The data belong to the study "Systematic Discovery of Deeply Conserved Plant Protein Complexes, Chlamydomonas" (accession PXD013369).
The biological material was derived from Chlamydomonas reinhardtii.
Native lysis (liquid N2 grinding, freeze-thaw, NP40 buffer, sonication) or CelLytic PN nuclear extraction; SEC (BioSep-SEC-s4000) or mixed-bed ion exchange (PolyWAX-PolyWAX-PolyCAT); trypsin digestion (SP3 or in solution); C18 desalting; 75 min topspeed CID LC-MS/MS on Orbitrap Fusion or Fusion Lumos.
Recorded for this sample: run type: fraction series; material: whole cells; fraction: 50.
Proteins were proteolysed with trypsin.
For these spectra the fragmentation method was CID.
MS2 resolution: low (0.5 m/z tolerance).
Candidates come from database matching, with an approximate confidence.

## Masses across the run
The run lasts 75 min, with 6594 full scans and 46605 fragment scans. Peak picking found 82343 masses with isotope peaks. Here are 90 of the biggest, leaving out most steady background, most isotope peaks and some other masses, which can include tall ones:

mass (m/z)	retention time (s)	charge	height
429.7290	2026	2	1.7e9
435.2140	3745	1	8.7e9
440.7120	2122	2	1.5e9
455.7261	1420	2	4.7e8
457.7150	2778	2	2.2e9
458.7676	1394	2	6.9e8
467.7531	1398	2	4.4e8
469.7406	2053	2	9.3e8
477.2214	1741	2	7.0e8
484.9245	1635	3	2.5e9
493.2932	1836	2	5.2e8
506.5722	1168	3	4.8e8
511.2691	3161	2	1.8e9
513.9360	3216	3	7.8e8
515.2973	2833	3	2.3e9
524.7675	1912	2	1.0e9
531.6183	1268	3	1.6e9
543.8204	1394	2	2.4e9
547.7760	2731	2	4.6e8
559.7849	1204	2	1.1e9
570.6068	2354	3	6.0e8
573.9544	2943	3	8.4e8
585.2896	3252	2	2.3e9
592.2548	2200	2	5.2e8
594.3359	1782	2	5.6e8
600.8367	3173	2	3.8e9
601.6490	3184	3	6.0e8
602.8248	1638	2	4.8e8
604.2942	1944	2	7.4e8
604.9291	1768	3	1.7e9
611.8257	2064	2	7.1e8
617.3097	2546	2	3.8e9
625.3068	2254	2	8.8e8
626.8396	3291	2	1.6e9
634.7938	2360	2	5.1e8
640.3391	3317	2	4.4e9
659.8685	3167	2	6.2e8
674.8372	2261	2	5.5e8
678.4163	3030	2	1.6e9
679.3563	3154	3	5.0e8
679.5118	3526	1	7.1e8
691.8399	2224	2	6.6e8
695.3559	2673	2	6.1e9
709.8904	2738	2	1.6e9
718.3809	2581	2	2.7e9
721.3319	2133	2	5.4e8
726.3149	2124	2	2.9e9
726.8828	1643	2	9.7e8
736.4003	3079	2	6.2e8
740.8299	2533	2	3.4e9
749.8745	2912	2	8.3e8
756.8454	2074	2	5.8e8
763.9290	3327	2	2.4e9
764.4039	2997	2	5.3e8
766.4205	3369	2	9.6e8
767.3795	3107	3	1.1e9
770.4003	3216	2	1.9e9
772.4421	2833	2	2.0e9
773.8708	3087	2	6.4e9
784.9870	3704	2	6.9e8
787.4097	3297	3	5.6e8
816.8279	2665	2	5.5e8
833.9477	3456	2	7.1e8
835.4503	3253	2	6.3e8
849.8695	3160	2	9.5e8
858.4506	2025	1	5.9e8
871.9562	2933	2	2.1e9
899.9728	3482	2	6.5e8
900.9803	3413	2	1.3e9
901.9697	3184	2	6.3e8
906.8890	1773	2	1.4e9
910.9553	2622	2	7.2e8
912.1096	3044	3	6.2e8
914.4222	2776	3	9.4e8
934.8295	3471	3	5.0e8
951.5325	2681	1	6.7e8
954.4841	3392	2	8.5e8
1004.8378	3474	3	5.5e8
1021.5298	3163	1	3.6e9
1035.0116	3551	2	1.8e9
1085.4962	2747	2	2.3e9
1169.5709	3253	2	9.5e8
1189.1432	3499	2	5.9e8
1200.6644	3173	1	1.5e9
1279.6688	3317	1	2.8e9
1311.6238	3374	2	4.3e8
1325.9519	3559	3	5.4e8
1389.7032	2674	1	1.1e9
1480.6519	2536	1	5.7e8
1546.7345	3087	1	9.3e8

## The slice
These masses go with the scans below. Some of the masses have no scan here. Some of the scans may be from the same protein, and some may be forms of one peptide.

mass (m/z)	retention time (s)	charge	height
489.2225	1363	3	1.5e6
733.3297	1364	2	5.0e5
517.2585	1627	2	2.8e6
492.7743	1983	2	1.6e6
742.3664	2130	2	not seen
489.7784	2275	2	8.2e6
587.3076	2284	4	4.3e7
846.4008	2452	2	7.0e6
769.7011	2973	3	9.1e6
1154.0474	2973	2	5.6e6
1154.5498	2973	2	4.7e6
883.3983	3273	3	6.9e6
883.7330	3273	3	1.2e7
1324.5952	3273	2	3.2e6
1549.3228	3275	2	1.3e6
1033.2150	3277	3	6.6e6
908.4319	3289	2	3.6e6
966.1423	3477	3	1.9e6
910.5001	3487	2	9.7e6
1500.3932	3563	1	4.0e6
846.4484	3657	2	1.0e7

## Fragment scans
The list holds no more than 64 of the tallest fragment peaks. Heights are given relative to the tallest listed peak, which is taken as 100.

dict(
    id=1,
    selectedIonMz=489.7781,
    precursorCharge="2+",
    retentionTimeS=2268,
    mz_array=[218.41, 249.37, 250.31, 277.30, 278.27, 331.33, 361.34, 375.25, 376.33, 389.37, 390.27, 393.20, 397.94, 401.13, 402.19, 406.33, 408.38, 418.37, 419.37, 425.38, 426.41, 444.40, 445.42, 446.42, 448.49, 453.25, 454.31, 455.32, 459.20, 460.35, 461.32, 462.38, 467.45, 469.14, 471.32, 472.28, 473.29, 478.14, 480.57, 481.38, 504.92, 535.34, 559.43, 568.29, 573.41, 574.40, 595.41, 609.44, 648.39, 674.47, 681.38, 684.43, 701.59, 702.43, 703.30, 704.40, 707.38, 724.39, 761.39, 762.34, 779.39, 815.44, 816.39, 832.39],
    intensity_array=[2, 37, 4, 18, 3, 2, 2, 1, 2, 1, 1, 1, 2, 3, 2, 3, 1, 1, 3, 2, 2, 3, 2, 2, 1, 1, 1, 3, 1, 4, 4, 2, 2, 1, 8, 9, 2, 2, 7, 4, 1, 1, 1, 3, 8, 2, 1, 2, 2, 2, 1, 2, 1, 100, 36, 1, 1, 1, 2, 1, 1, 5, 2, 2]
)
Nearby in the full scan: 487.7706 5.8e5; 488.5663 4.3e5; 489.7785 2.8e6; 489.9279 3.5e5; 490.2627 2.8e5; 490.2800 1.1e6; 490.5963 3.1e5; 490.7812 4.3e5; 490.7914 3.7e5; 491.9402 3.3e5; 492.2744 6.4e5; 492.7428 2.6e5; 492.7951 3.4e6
Leading candidate: YIEELIAK
Posterior probability: 0.99
Lower-ranked matches: none
Source protein: palmitoyl-protein hydrolase (CHLRE_03g164350v5, A0A2K3DWL6)
Peaks accounted for: a2 = 249.37, b2 = 277.30, y3 = 331.33, b3 = 406.33, y4 = 444.40, y5 = 573.41, y5 iso1 = 574.40, y6-H2O = 684.43, y6 = 702.43, y6 iso1 = 703.30, b6 = 761.39, b6 iso1 = 762.34

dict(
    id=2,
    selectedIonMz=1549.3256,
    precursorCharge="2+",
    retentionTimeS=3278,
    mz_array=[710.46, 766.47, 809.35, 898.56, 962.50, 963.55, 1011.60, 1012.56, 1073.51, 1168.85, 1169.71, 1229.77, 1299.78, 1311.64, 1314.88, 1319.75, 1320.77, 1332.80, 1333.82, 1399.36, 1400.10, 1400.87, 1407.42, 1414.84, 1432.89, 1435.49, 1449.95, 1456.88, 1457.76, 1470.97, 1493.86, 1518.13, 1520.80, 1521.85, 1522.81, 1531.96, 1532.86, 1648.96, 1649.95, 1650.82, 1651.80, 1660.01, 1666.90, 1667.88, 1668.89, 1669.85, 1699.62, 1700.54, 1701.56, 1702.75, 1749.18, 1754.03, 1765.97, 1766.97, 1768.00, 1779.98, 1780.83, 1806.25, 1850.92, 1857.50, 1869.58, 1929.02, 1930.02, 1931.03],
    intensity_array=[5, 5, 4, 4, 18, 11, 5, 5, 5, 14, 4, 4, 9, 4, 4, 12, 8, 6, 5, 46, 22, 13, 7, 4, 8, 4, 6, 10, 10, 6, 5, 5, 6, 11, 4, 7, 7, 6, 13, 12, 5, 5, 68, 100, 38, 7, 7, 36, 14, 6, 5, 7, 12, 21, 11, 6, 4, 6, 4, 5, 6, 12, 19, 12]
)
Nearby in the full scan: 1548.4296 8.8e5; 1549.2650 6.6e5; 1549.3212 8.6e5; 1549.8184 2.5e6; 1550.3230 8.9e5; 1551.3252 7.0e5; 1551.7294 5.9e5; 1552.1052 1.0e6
Leading candidate: SATQLGAVVALSAYVPLHTQQPVFSEANAK
Posterior probability: 0.90
Lower-ranked matches: none
Source protein: palmitoyl-protein hydrolase (CHLRE_03g164350v5, A0A2K3DWL6)
Peaks accounted for: b8-H2O = 710.46, y7 = 766.47, b9-H2O = 809.35, b10 = 898.56, y9 = 962.50, y9 iso1 = 963.55, b11 = 1011.60, y10-NH3 = 1073.51, b13 = 1169.71, b14-H2O = 1314.88, y12 = 1319.75, y12 iso1 = 1320.77, b14 = 1332.80, b14 iso1 = 1333.82, b15-NH3 = 1414.84, y13 = 1456.88, y13 iso1 = 1457.76, y15-H2O = 1648.96, y15-NH3 = 1649.95, y15-NH3 iso1 = 1650.82, y15 = 1666.90, y16 = 1765.97, y17 = 1929.02

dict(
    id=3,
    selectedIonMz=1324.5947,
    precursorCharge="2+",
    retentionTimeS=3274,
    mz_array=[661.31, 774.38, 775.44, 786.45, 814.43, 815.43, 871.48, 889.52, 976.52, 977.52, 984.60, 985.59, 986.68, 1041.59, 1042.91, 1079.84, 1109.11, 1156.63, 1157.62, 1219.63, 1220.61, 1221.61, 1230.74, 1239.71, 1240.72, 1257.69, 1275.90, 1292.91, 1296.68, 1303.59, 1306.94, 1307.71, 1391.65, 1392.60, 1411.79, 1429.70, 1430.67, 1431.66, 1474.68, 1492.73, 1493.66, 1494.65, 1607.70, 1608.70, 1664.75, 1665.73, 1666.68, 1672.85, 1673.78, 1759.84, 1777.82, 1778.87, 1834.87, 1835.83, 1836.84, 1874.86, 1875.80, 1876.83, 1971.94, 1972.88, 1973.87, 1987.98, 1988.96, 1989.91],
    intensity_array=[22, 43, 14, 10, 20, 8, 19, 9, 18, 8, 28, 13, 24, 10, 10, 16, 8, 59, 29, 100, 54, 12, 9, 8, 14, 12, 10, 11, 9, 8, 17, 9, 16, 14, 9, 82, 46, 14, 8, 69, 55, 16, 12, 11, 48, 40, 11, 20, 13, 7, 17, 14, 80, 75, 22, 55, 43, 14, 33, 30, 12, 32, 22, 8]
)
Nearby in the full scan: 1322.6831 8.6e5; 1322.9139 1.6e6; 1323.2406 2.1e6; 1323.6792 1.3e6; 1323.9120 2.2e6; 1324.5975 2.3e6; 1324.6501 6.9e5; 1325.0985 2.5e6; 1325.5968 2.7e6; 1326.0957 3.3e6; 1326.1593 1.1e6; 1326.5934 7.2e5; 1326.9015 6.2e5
Leading candidate: STMIMLHGLGDTGDGWSDIGYMYK
Posterior probability: 0.99
Lower-ranked matches: none
Source protein: palmitoyl-protein hydrolase (CHLRE_03g164350v5, A0A2K3DWL6)
Peaks accounted for: y5 = 661.31, y6 = 774.38, y6 iso1 = 775.44, a7 = 786.45, b7 = 814.43, b7 iso1 = 815.43, b8 = 871.48, y7 = 889.52, y8 = 976.52, y8 iso1 = 977.52, b9 = 984.60, b9 iso1 = 985.59, y18++ = 986.68, b10 = 1041.59, b11 = 1156.63, b11 iso1 = 1157.62, y10 = 1219.63, y10 iso1 = 1220.61, y22++ = 1230.74, b12-H2O = 1239.71, b12 = 1257.69, b13-H2O = 1296.68, y12 = 1391.65, y12 iso1 = 1392.60, b14-H2O = 1411.79, b14 = 1429.70, b14 iso1 = 1430.67, y13-H2O = 1474.68, y13 = 1492.73, y13 iso1 = 1493.66, y14 = 1607.70, y14 iso1 = 1608.70, y15 = 1664.75, y15 iso1 = 1665.73, b16 = 1672.85, b16 iso1 = 1673.78, y16 = 1777.82, y16 iso1 = 1778.87, y17 = 1834.87, y17 iso1 = 1835.83, b18 = 1874.86, b18 iso1 = 1875.80, y18 = 1971.94, y18 iso1 = 1972.88, b19 = 1987.98, b19 iso1 = 1988.96

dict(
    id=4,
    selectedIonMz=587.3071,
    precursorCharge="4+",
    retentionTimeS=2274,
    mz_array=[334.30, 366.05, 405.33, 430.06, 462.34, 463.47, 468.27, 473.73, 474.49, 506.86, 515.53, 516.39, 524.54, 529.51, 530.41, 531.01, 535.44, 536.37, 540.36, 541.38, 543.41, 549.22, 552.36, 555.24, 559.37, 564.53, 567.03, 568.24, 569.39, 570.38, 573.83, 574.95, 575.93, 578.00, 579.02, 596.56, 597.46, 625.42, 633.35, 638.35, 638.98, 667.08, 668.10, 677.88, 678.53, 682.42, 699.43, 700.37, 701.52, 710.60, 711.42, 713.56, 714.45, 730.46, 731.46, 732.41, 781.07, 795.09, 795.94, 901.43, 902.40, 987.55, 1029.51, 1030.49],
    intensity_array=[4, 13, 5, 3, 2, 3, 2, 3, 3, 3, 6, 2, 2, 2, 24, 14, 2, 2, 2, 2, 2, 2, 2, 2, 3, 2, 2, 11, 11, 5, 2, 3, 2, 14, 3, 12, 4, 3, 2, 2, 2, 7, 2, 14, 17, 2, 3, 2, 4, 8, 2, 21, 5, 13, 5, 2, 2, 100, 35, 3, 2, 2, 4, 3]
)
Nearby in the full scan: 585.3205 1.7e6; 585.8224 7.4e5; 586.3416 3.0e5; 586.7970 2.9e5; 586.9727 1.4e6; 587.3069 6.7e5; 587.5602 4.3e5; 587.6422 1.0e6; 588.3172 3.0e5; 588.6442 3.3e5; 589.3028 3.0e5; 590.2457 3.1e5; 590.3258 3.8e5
Leading candidate: unassigned

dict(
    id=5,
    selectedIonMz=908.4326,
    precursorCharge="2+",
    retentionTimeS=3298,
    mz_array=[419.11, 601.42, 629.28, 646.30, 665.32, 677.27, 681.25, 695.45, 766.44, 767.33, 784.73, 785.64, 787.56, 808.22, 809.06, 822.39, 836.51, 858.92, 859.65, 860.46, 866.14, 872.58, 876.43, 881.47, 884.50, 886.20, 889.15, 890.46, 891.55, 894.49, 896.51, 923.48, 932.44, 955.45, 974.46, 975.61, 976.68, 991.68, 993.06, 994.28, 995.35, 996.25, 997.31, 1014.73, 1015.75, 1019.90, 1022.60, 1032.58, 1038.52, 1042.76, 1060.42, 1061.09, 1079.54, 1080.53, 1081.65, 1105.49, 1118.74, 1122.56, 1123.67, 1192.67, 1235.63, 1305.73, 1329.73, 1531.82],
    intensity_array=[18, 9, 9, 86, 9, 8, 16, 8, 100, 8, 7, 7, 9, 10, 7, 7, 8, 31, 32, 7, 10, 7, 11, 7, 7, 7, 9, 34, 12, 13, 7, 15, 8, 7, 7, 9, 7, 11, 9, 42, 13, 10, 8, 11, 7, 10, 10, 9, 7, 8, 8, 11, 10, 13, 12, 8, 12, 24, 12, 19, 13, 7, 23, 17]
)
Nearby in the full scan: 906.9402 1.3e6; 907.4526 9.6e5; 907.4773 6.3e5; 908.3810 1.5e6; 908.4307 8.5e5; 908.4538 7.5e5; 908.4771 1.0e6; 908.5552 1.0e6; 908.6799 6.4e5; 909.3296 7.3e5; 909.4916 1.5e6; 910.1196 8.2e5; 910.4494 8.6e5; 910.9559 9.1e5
Leading candidate: SNMTFIQGEIEYLDR
Posterior probability: 0.90
Lower-ranked matches: none
Source protein: Arsenite methyltransferase (CHLRE_11g467612v5, A0A2K3D7F7)
Peaks accounted for: y5 = 695.45, y6 or y13++ = 808.22, b7 = 822.39, y8 = 994.28, y8 iso1 = 995.35, y9-NH3 = 1105.49, y9 = 1122.56, y9 iso1 = 1123.67, y10 = 1235.63

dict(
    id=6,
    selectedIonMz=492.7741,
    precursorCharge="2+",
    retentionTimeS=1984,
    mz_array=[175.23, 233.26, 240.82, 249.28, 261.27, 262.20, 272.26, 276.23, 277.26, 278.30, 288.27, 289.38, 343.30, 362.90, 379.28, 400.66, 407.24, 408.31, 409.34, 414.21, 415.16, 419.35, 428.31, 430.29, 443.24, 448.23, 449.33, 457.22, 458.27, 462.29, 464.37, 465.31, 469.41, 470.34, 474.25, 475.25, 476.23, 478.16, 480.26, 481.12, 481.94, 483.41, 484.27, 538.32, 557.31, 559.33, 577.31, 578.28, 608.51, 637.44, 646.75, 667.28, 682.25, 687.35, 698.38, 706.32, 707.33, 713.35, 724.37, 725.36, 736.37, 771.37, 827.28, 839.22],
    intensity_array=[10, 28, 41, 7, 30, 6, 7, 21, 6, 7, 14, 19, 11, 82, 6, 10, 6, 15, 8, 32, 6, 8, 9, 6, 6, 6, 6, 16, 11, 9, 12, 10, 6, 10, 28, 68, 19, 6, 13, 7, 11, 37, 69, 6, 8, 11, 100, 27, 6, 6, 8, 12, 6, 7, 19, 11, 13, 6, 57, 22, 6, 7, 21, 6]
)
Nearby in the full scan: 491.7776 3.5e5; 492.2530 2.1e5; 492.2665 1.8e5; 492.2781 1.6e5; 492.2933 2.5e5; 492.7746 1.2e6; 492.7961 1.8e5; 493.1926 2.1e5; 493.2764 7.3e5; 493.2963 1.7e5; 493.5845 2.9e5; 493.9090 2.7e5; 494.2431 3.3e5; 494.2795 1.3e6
Leading candidate: FIFPHAPR
Posterior probability: 0.99
Lower-ranked matches: none
Source protein: palmitoyl-protein hydrolase (CHLRE_03g164350v5, A0A2K3DWL6)
Peaks accounted for: y1 = 175.23, a2 = 233.26, y4++ = 240.82, b2 = 261.27, y2 = 272.26, y5++ = 289.38, y3 = 343.30, y6++ = 362.90, b3 = 408.31, y7++ = 419.35, y4-H2O = 462.29, y4 = 480.26, p-H2O++ = 483.41, y5-H2O = 559.33, y5 = 577.31, y5 iso1 = 578.28, y6-NH3 = 707.33, b6 = 713.35, y6 = 724.37, y6 iso1 = 725.36

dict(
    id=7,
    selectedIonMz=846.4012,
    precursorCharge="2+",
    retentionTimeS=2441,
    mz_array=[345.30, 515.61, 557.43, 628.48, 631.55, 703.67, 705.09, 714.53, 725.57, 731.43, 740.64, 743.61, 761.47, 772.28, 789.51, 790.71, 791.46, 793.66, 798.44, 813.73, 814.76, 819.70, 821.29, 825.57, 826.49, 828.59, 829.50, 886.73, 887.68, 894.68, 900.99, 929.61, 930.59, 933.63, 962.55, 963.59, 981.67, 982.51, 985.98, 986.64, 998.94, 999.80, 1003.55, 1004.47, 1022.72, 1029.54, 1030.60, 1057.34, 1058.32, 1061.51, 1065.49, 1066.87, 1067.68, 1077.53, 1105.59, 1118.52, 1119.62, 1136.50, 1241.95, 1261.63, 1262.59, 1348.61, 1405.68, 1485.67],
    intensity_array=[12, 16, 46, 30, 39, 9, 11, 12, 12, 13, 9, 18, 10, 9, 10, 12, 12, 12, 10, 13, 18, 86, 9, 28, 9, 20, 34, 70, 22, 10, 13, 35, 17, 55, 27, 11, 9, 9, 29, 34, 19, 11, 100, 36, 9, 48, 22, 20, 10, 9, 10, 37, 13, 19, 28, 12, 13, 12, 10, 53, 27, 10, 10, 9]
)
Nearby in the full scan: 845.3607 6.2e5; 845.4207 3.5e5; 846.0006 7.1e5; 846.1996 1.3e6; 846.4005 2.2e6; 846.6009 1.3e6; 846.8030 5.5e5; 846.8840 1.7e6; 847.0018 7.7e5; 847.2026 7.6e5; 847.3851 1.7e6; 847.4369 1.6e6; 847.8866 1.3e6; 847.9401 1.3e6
Leading candidate: unknown

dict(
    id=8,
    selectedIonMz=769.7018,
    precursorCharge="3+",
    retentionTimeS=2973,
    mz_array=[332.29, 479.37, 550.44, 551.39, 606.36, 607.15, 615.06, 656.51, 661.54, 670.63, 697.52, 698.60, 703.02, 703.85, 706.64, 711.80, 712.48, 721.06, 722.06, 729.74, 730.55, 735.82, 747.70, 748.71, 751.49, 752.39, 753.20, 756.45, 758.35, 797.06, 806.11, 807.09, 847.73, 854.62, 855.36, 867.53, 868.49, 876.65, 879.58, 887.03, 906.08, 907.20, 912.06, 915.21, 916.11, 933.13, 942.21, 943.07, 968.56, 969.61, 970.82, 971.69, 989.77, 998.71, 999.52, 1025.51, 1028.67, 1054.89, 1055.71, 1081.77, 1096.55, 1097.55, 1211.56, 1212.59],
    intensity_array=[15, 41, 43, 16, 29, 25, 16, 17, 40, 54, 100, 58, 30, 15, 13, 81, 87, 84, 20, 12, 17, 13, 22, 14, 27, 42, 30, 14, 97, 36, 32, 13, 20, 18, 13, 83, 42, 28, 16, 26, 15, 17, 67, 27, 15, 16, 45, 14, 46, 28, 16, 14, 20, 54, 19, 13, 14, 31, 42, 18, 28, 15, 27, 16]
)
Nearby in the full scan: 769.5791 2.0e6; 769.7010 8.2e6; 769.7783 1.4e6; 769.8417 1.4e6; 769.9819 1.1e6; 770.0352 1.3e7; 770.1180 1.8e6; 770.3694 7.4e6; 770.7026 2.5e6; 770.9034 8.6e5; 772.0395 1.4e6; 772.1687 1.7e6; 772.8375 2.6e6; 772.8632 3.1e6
Leading candidate: TPILMC[Carbamidomethyl]HGDADQTVAFAFGQK
Posterior probability: 0.99
Lower-ranked matches: none
Source protein: palmitoyl-protein hydrolase (CHLRE_03g164350v5, A0A2K3DWL6)
Peaks accounted for: y3 = 332.29, y4 = 479.37, y5 = 550.44, y5 iso1 = 551.39, y11++ or b11++ = 606.36, b12++ = 670.63, y6 = 697.52, y6 iso1 = 698.60, b13++ = 721.06, y7-NH3 = 751.49, b15++ = 806.11, y8 = 867.53, y8 iso1 = 868.49, y16++ = 876.65, b16++ = 879.58, b17-H2O++ = 906.08, b17++ = 915.21, y17++ = 942.21, y9 = 968.56, y9 iso1 = 969.61, y18++ = 998.71, b9 = 1025.51, y19++ = 1054.89, b10 or y10 = 1096.55, b11 or y11 = 1211.56

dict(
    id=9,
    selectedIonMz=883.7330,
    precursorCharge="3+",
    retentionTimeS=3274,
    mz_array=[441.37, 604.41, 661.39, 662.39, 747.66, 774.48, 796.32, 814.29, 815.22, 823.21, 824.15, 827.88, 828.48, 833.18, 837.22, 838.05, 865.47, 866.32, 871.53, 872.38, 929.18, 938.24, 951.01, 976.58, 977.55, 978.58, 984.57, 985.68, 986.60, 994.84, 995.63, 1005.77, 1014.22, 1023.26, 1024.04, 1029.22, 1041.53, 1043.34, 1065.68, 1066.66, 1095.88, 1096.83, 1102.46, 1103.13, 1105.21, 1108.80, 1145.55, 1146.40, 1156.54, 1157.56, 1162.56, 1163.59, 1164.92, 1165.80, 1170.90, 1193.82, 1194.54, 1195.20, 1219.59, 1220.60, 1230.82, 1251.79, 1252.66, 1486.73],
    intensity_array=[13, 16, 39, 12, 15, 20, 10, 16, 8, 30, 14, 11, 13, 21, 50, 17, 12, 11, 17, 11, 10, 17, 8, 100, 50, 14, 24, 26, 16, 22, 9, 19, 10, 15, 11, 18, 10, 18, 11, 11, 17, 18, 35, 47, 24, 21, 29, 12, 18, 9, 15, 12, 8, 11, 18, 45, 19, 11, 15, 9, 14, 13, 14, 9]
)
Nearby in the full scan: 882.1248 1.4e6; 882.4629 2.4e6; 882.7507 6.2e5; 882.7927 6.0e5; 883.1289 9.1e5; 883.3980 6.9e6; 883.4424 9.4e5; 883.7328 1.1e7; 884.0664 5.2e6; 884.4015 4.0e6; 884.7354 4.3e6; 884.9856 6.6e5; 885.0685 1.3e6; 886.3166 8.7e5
Leading candidate: STMIMLHGLGDTGDGWSDIGYMYK picked at isotope +1
Posterior probability: 0.99
Lower-ranked matches: none
Source protein: palmitoyl-protein hydrolase (CHLRE_03g164350v5, A0A2K3DWL6)
Peaks accounted for: y3 = 441.37, y4 = 604.41, y5 = 661.39, y5 iso1 = 662.39, y6 = 774.48, y15++ = 833.18, b16++ = 837.22, b8 = 871.53, b8 iso1 = 872.38, b18-H2O++ = 929.18, b18++ = 938.24, y8 = 976.58, y8 iso1 = 977.55, b9 = 984.57, b19-H2O++ = 985.68, b19++ = 994.84, b20-H2O++ = 1014.22, b20++ = 1023.26, b10 = 1041.53, y19++ = 1043.34, y20++ = 1108.80, y9-NH3 = 1145.55, y9-NH3 iso1 = 1146.40, b11 = 1156.54, b11 iso1 = 1157.56, y9 = 1162.56, y9 iso1 = 1163.59, y10 = 1219.59, y10 iso1 = 1220.60, y22++ = 1230.82, b23++ = 1251.79, b15 = 1486.73

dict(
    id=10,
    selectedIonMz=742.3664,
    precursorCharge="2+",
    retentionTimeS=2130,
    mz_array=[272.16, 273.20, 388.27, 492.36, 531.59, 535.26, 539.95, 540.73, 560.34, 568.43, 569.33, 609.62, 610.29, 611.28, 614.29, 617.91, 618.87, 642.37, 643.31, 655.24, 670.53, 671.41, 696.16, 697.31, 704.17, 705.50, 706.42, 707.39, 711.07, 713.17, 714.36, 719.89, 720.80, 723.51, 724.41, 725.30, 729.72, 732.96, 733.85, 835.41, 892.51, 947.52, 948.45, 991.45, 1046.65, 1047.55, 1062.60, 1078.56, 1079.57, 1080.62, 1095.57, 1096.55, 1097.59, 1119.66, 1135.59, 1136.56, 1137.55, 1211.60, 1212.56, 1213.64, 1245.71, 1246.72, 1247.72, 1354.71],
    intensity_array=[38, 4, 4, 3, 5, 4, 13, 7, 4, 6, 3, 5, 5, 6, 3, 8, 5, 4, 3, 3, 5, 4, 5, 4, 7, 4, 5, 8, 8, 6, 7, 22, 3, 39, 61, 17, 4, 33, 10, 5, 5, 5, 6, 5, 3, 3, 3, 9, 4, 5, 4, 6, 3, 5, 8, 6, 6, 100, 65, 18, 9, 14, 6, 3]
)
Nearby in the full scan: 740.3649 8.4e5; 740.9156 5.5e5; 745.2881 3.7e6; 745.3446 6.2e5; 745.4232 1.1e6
Leading candidate: unassigned

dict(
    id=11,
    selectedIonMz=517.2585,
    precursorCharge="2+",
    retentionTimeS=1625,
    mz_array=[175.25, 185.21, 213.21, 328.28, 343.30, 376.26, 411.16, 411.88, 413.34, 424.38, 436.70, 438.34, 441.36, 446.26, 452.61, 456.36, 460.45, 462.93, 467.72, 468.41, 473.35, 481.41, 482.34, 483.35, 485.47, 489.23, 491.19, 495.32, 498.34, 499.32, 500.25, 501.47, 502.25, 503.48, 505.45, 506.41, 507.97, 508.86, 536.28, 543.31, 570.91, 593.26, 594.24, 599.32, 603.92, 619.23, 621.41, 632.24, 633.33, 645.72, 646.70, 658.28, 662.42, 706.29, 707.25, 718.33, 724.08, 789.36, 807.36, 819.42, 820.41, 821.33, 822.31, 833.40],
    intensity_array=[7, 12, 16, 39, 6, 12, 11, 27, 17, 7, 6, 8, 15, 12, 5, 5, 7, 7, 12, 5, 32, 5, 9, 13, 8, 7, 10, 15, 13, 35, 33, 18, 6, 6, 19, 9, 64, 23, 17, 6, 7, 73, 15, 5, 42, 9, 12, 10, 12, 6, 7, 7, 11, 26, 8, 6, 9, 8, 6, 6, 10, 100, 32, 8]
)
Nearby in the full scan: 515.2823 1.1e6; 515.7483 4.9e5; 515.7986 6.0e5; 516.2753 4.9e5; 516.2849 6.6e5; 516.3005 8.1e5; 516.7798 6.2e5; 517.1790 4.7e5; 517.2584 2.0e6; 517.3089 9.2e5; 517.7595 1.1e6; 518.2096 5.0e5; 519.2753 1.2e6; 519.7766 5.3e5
Leading candidate: VLDLGC[Carbamidomethyl]GSGR
Posterior probability: 0.99
Lower-ranked matches: none
Source protein: Arsenite methyltransferase (CHLRE_11g467612v5, A0A2K3D7F7)
Peaks accounted for: y1 = 175.25, a2 = 185.21, b2 = 213.21, b3 = 328.28, y4 = 376.26, a4 = 413.34, b4 = 441.36, y9++ = 467.72, b5 = 498.34, p-H2O++ = 507.97, y5 = 536.28, y6 = 593.26, y6 iso1 = 594.24, b6 = 658.28, y7 = 706.29, y7 iso1 = 707.25, y8 = 821.33, y8 iso1 = 822.31

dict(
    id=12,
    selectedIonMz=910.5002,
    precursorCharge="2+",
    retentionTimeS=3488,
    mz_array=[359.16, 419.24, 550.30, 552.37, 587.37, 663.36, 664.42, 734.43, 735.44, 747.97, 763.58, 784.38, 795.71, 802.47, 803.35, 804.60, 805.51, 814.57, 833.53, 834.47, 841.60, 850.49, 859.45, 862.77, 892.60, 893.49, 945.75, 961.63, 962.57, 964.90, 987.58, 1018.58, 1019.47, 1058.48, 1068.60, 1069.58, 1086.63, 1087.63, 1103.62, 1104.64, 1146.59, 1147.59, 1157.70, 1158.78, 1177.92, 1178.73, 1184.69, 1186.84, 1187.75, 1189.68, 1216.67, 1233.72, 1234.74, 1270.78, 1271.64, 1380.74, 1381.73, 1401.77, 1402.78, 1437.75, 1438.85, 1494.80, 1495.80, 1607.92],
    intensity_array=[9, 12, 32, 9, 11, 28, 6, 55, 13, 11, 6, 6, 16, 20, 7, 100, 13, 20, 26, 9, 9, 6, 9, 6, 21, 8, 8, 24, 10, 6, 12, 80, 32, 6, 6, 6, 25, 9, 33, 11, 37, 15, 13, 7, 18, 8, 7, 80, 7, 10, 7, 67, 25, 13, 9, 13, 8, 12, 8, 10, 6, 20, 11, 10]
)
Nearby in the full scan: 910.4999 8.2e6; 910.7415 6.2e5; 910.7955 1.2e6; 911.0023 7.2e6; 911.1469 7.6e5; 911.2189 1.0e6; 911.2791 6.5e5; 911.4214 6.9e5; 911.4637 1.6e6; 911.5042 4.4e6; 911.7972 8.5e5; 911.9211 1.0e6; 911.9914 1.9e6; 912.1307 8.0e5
Leading candidate: IVLGGFSQGGAVALMMLR
Posterior probability: 0.99
Lower-ranked matches: none
Source protein: palmitoyl-protein hydrolase (CHLRE_03g164350v5, A0A2K3DWL6)
Peaks accounted for: y3 = 419.24, y4 = 550.30, b6 = 587.37, y5 = 663.36, y5 iso1 = 664.42, y6 = 734.43, y6 iso1 = 735.44, y15++ = 747.97, b8-H2O = 784.38, b8 = 802.47, b8 iso1 = 803.35, y16++ = 804.60, y7 = 833.53, y7 iso1 = 834.47, b9 = 859.45, y9 = 961.63, y9 iso1 = 962.57, b11 = 987.58, y10 = 1018.58, y10 iso1 = 1019.47, b12-H2O = 1068.60, b12 = 1086.63, b12 iso1 = 1087.63, y11 = 1146.59, y11 iso1 = 1147.59, b13 = 1157.70, b13 iso1 = 1158.78, y12-NH3 = 1216.67, y12 = 1233.72, y12 iso1 = 1234.74, b14 = 1270.78, b14 iso1 = 1271.64, y13 = 1380.74, y13 iso1 = 1381.73, b15 = 1401.77, b15 iso1 = 1402.78, y14 = 1437.75, y14 iso1 = 1438.85, y15 = 1494.80, y15 iso1 = 1495.80, y16 = 1607.92

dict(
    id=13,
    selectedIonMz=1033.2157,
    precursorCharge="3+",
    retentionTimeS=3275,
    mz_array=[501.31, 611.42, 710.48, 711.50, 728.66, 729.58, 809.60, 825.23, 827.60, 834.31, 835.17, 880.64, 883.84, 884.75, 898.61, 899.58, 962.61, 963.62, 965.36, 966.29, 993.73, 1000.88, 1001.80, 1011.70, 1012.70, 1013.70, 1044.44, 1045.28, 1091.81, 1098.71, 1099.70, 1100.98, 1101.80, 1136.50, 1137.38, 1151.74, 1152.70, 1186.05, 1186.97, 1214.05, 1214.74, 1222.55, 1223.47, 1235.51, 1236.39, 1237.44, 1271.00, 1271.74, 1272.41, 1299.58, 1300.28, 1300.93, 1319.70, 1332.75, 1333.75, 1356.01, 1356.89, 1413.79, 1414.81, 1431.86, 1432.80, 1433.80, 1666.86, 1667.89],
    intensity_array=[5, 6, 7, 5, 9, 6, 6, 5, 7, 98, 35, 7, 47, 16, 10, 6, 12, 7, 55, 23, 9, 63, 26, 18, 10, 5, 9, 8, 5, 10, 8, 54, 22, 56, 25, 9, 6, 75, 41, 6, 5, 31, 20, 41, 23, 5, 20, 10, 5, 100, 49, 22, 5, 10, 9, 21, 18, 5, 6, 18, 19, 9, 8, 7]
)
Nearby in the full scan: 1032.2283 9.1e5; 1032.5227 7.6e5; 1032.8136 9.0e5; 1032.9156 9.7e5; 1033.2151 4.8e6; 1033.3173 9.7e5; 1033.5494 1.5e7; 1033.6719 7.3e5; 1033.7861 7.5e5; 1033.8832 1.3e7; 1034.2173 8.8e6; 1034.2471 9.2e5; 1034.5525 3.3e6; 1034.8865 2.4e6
The same neutral mass as scan 2, at another charge and at about the same time. Recurring here: scan 2's b10, b11, b14, y9, y12 and y15.
Leading candidate: SATQLGAVVALSAYVPLHTQQPVFSEANAK
Posterior probability: 0.90
Lower-ranked matches: none
Source protein: palmitoyl-protein hydrolase (CHLRE_03g164350v5, A0A2K3DWL6)
Peaks accounted for: b5 = 501.31, b7-H2O = 611.42, b8-H2O = 710.48, b9-H2O = 809.60, b9 = 827.60, y15++ = 834.31, y16++ = 883.84, b10 = 898.61, b10 iso1 = 899.58, y9 = 962.61, y9 iso1 = 963.62, y17++ = 965.36, y18++ = 1000.88, b11 = 1011.70, b11 iso1 = 1012.70, y19++ = 1044.44, y20-H2O++ = 1091.81, b12 = 1098.71, b12 iso1 = 1099.70, y20++ = 1100.98, y21++ = 1136.50, b13-H2O = 1151.74, y22++ = 1186.05, y23++ = 1235.51, y24++ = 1271.00, y25++ = 1299.58, y12 = 1319.70, b14 = 1332.75, b14 iso1 = 1333.75, y26++ = 1356.01, b15-H2O = 1413.79, b15-NH3 = 1414.81, b15 = 1431.86, y15 = 1666.86, y15 iso1 = 1667.89

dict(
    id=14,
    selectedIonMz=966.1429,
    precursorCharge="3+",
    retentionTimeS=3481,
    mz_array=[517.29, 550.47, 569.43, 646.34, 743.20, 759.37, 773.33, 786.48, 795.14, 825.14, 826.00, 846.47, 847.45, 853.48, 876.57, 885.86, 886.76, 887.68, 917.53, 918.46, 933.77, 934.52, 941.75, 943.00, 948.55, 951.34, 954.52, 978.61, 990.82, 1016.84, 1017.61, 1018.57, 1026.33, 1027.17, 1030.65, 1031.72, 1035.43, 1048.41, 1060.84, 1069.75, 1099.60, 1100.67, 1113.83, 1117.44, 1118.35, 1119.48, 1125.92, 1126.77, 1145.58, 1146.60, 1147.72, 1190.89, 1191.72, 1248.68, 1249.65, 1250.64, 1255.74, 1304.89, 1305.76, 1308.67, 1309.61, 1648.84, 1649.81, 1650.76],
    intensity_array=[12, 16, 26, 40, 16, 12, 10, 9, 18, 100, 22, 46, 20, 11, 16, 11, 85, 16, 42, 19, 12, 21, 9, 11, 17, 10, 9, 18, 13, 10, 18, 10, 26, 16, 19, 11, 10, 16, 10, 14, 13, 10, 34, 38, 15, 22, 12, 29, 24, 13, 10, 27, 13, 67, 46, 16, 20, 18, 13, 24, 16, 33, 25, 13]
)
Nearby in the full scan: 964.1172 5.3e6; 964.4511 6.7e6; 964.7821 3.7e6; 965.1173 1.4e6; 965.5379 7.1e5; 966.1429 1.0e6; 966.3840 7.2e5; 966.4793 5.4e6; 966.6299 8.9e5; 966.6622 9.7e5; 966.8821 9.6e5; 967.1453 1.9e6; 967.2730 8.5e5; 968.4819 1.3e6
Leading candidate: RPITINFGMSMPGWYDIASLEEVNR
Posterior probability: 0.99
Lower-ranked matches: none
Source protein: palmitoyl-protein hydrolase (CHLRE_03g164350v5, A0A2K3DWL6)
Peaks accounted for: y4 = 517.29, y5 = 646.34, y6 = 759.37, b14++ = 795.14, y14++ = 825.14, y7 = 846.47, y7 iso1 = 847.45, b15++ = 876.57, y8 = 917.53, y8 iso1 = 918.46, b18++ = 1026.33, y9 or b9 = 1030.65, b19++ = 1069.75, b10-H2O = 1099.60, b10-H2O iso1 = 1100.67, y10 = 1145.58, y10 iso1 = 1146.60, b21++ = 1190.89, b11 = 1248.68, b11 iso1 = 1249.65, b23++ = 1304.89, y11 = 1308.67, y11 iso1 = 1309.61, y14 = 1648.84, y14 iso1 = 1649.81

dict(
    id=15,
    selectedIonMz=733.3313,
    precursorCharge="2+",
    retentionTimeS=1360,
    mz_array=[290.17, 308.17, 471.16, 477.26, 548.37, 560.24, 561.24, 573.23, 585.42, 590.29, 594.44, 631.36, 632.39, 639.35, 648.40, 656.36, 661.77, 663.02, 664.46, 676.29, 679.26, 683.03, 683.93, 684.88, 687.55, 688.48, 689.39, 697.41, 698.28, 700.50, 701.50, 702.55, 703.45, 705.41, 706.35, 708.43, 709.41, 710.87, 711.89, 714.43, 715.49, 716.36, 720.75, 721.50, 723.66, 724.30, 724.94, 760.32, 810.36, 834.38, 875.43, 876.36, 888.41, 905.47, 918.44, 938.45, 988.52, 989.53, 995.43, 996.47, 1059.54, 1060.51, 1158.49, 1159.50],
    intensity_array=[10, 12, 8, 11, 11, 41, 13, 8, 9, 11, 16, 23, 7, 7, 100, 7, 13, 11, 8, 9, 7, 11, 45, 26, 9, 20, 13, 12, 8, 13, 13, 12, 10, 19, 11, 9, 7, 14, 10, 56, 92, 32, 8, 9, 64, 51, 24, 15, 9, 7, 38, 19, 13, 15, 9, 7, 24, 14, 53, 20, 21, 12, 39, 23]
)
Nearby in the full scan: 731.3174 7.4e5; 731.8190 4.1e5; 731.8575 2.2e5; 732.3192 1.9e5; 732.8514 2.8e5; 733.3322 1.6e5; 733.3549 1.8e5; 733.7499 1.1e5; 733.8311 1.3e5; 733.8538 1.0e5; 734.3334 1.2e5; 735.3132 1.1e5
Leading candidate: AVHYGQFDC[Carbamidomethyl]SGPK
Posterior probability: 0.99
Lower-ranked matches: none
Source protein: Arsenite methyltransferase (CHLRE_11g467612v5, A0A2K3D7F7)
Peaks accounted for: b3-H2O = 290.17, b3 = 308.17, b4 = 471.16, y5 = 548.37, y11++ = 648.40, b6 = 656.36, p-H2O++ = 724.30, y7 = 810.36, b8 = 918.44, y8 = 938.45, y9 = 995.43, y9 iso1 = 996.47, y10 = 1158.49, y10 iso1 = 1159.50

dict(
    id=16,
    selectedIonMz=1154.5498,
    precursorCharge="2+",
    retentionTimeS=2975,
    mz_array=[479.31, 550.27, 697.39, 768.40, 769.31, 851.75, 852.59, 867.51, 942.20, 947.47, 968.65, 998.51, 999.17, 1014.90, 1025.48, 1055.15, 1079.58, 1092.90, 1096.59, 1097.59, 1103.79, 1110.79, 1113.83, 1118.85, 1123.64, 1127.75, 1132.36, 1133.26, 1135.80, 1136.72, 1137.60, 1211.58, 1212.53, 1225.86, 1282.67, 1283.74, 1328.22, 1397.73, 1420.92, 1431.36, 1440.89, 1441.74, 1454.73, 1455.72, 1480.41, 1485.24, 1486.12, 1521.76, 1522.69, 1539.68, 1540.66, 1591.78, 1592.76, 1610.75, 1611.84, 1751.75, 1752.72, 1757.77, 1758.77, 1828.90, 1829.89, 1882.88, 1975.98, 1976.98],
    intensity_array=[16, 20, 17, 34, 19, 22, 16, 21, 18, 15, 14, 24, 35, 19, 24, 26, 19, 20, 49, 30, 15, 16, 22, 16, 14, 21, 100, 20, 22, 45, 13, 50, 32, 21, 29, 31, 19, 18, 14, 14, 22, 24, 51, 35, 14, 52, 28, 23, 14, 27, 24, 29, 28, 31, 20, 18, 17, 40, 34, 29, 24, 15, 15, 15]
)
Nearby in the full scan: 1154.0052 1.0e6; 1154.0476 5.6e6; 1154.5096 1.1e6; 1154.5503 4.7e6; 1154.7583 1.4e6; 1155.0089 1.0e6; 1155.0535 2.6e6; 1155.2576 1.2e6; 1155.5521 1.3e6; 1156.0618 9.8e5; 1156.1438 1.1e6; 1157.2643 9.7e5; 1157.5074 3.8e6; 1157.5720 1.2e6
Leading candidate: TPILMC[Carbamidomethyl]HGDADQTVAFAFGQK picked at isotope +1
Posterior probability: 0.99
Lower-ranked matches: none
Source protein: palmitoyl-protein hydrolase (CHLRE_03g164350v5, A0A2K3DWL6)
Peaks accounted for: y4 = 479.31, y5 = 550.27, y6 = 697.39, y7 = 768.40, y7 iso1 = 769.31, y8 = 867.51, y17++ = 942.20, y9 = 968.65, y18++ = 998.51, b9 = 1025.48, y19++ = 1055.15, y10-NH3 = 1079.58, y10 = 1096.59, y10 iso1 = 1097.59, y20++ = 1103.79, y11 or b11 = 1211.58, y12 = 1282.67, y13 = 1397.73, y14 = 1454.73, y14 iso1 = 1455.72, b14-H2O = 1521.76, b14 = 1539.68, b14 iso1 = 1540.66, y15 = 1591.78, b15 = 1610.75, b15 iso1 = 1611.84, y16 = 1751.75, y16 iso1 = 1752.72, b16 = 1757.77, b16 iso1 = 1758.77, b17 = 1828.90, b17 iso1 = 1829.89, y17 = 1882.88, b18 = 1975.98, b18 iso1 = 1976.98

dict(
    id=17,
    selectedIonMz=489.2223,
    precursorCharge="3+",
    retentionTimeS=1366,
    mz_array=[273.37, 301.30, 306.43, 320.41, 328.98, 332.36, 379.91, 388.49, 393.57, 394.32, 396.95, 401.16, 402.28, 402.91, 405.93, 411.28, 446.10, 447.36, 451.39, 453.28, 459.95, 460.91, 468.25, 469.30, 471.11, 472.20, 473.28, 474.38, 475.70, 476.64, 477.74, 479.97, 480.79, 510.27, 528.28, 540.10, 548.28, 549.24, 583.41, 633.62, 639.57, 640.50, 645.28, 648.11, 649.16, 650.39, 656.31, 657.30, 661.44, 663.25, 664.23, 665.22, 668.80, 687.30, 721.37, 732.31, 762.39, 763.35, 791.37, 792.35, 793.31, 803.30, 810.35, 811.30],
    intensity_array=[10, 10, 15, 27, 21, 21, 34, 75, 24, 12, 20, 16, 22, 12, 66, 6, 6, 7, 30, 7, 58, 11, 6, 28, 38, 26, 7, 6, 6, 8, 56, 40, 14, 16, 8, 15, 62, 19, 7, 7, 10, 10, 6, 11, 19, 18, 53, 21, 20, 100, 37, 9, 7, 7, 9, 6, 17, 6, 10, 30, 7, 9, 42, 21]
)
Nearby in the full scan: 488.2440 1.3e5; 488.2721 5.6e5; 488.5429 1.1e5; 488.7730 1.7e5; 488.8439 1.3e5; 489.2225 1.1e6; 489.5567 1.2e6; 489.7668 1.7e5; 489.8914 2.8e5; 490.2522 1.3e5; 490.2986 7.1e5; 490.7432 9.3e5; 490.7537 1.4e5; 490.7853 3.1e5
Same neutral mass as scan 15, in a different charge state and at about the same time. The peaks in common include scan 15's b4, b6, y5 and y7.
Leading candidate: AVHYGQFDC[Carbamidomethyl]SGPK
Posterior probability: 0.99
Lower-ranked matches: none
Source protein: Arsenite methyltransferase (CHLRE_11g467612v5, A0A2K3D7F7)
Peaks accounted for: y3 = 301.30, b6++ = 328.98, y6++ = 332.36, b7++ = 402.28, y7++ = 405.93, b4-H2O = 453.28, b8++ = 459.95, b4 = 471.11, b5-H2O = 510.27, b5 = 528.28, y5 = 548.28, y5 iso1 = 549.24, b10++ = 583.41, y6-H2O = 645.28, b6 = 656.31, b6 iso1 = 657.30, y6 = 663.25, y6 iso1 = 664.23, b7 = 803.30, y7 = 810.35, y7 iso1 = 811.30

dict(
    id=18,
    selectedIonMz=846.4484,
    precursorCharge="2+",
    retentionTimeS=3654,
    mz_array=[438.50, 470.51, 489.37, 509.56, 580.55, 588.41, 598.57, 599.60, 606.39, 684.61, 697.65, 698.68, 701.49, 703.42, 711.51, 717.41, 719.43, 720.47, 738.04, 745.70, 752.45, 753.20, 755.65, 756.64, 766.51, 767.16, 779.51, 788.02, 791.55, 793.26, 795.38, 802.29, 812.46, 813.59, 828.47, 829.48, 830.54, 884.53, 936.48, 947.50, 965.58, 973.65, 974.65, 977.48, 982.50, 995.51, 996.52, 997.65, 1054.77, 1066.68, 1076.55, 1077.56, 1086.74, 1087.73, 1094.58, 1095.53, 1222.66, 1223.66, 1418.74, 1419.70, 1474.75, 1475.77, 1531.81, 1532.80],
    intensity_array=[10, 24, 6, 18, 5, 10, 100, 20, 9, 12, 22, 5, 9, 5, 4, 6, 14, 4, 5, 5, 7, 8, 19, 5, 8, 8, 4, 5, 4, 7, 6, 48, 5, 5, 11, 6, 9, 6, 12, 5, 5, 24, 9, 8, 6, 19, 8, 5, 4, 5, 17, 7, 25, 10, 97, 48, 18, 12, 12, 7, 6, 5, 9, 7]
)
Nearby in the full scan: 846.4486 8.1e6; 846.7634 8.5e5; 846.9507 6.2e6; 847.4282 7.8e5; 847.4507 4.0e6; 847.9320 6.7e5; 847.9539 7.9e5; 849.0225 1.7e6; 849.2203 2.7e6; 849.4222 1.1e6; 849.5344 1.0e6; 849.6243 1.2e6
Leading candidate: EFDDVLEFVKPVLAA
Posterior probability: 0.99
Lower-ranked matches: none
Source protein: palmitoyl-protein hydrolase (CHLRE_03g164350v5, A0A2K3DWL6)
Peaks accounted for: y5 = 470.51, b4-H2O = 489.37, b5-H2O = 588.41, y6 = 598.57, y6 iso1 = 599.60, b5 = 606.39, y7 = 697.65, y7 iso1 = 698.68, b6 = 719.43, b6 iso1 = 720.47, b13++ = 766.51, b14++ = 802.29, y9 = 973.65, y9 iso1 = 974.65, b8-H2O = 977.48, b8 = 995.51, b8 iso1 = 996.52, b9-H2O = 1076.55, y10 = 1086.74, y10 iso1 = 1087.73, b9 = 1094.58, b9 iso1 = 1095.53, b10 = 1222.66, b10 iso1 = 1223.66, b12 = 1418.74, b12 iso1 = 1419.70, b13 = 1531.81, b13 iso1 = 1532.80

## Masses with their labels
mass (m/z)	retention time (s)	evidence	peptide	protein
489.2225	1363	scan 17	AVHYGQFDC[Carbamidomethyl]SGPK	Arsenite methyltransferase (A0A2K3D7F7)
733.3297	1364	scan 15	AVHYGQFDC[Carbamidomethyl]SGPK	Arsenite methyltransferase (A0A2K3D7F7)
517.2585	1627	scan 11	VLDLGC[Carbamidomethyl]GSGR	Arsenite methyltransferase (A0A2K3D7F7)
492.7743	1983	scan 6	FIFPHAPR	palmitoyl-protein hydrolase (A0A2K3DWL6)
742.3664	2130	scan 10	not assigned	-
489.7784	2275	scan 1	YIEELIAK	palmitoyl-protein hydrolase (A0A2K3DWL6)
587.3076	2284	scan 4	not assigned	-
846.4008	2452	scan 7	not assigned	-
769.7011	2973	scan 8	TPILMC[Carbamidomethyl]HGDADQTVAFAFGQK	palmitoyl-protein hydrolase (A0A2K3DWL6)
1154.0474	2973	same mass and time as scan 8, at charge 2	TPILMC[Carbamidomethyl]HGDADQTVAFAFGQK	palmitoyl-protein hydrolase (A0A2K3DWL6)
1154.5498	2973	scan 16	TPILMC[Carbamidomethyl]HGDADQTVAFAFGQK picked at isotope +1	palmitoyl-protein hydrolase (A0A2K3DWL6)
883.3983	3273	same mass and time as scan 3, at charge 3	STMIMLHGLGDTGDGWSDIGYMYK	palmitoyl-protein hydrolase (A0A2K3DWL6)
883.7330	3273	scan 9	STMIMLHGLGDTGDGWSDIGYMYK picked at isotope +1	palmitoyl-protein hydrolase (A0A2K3DWL6)
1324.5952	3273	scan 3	STMIMLHGLGDTGDGWSDIGYMYK	palmitoyl-protein hydrolase (A0A2K3DWL6)
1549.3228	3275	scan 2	SATQLGAVVALSAYVPLHTQQPVFSEANAK	palmitoyl-protein hydrolase (A0A2K3DWL6)
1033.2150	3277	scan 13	SATQLGAVVALSAYVPLHTQQPVFSEANAK	palmitoyl-protein hydrolase (A0A2K3DWL6)
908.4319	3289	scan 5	SNMTFIQGEIEYLDR	Arsenite methyltransferase (A0A2K3D7F7)
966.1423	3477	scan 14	RPITINFGMSMPGWYDIASLEEVNR	palmitoyl-protein hydrolase (A0A2K3DWL6)
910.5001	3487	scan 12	IVLGGFSQGGAVALMMLR	palmitoyl-protein hydrolase (A0A2K3DWL6)
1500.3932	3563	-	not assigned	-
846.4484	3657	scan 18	EFDDVLEFVKPVLAA	palmitoyl-protein hydrolase (A0A2K3DWL6)

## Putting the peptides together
- Scans 1, 2, 3, 6, 8, 9, 12, 13, 14, 16 and 18: 8 peptides of palmitoyl-protein hydrolase (CHLRE_03g164350v5, A0A2K3DWL6). These scans cover residues 20-43, 51-83, 96-103, 114-182 and 210-224 of its 224 residues.
- Scans 5, 11, 15 and 17: 3 peptides of Arsenite methyltransferase (CHLRE_11g467612v5, A0A2K3D7F7). These scans cover residues 126-135, 180-194 and 383-395 of its 418 residues.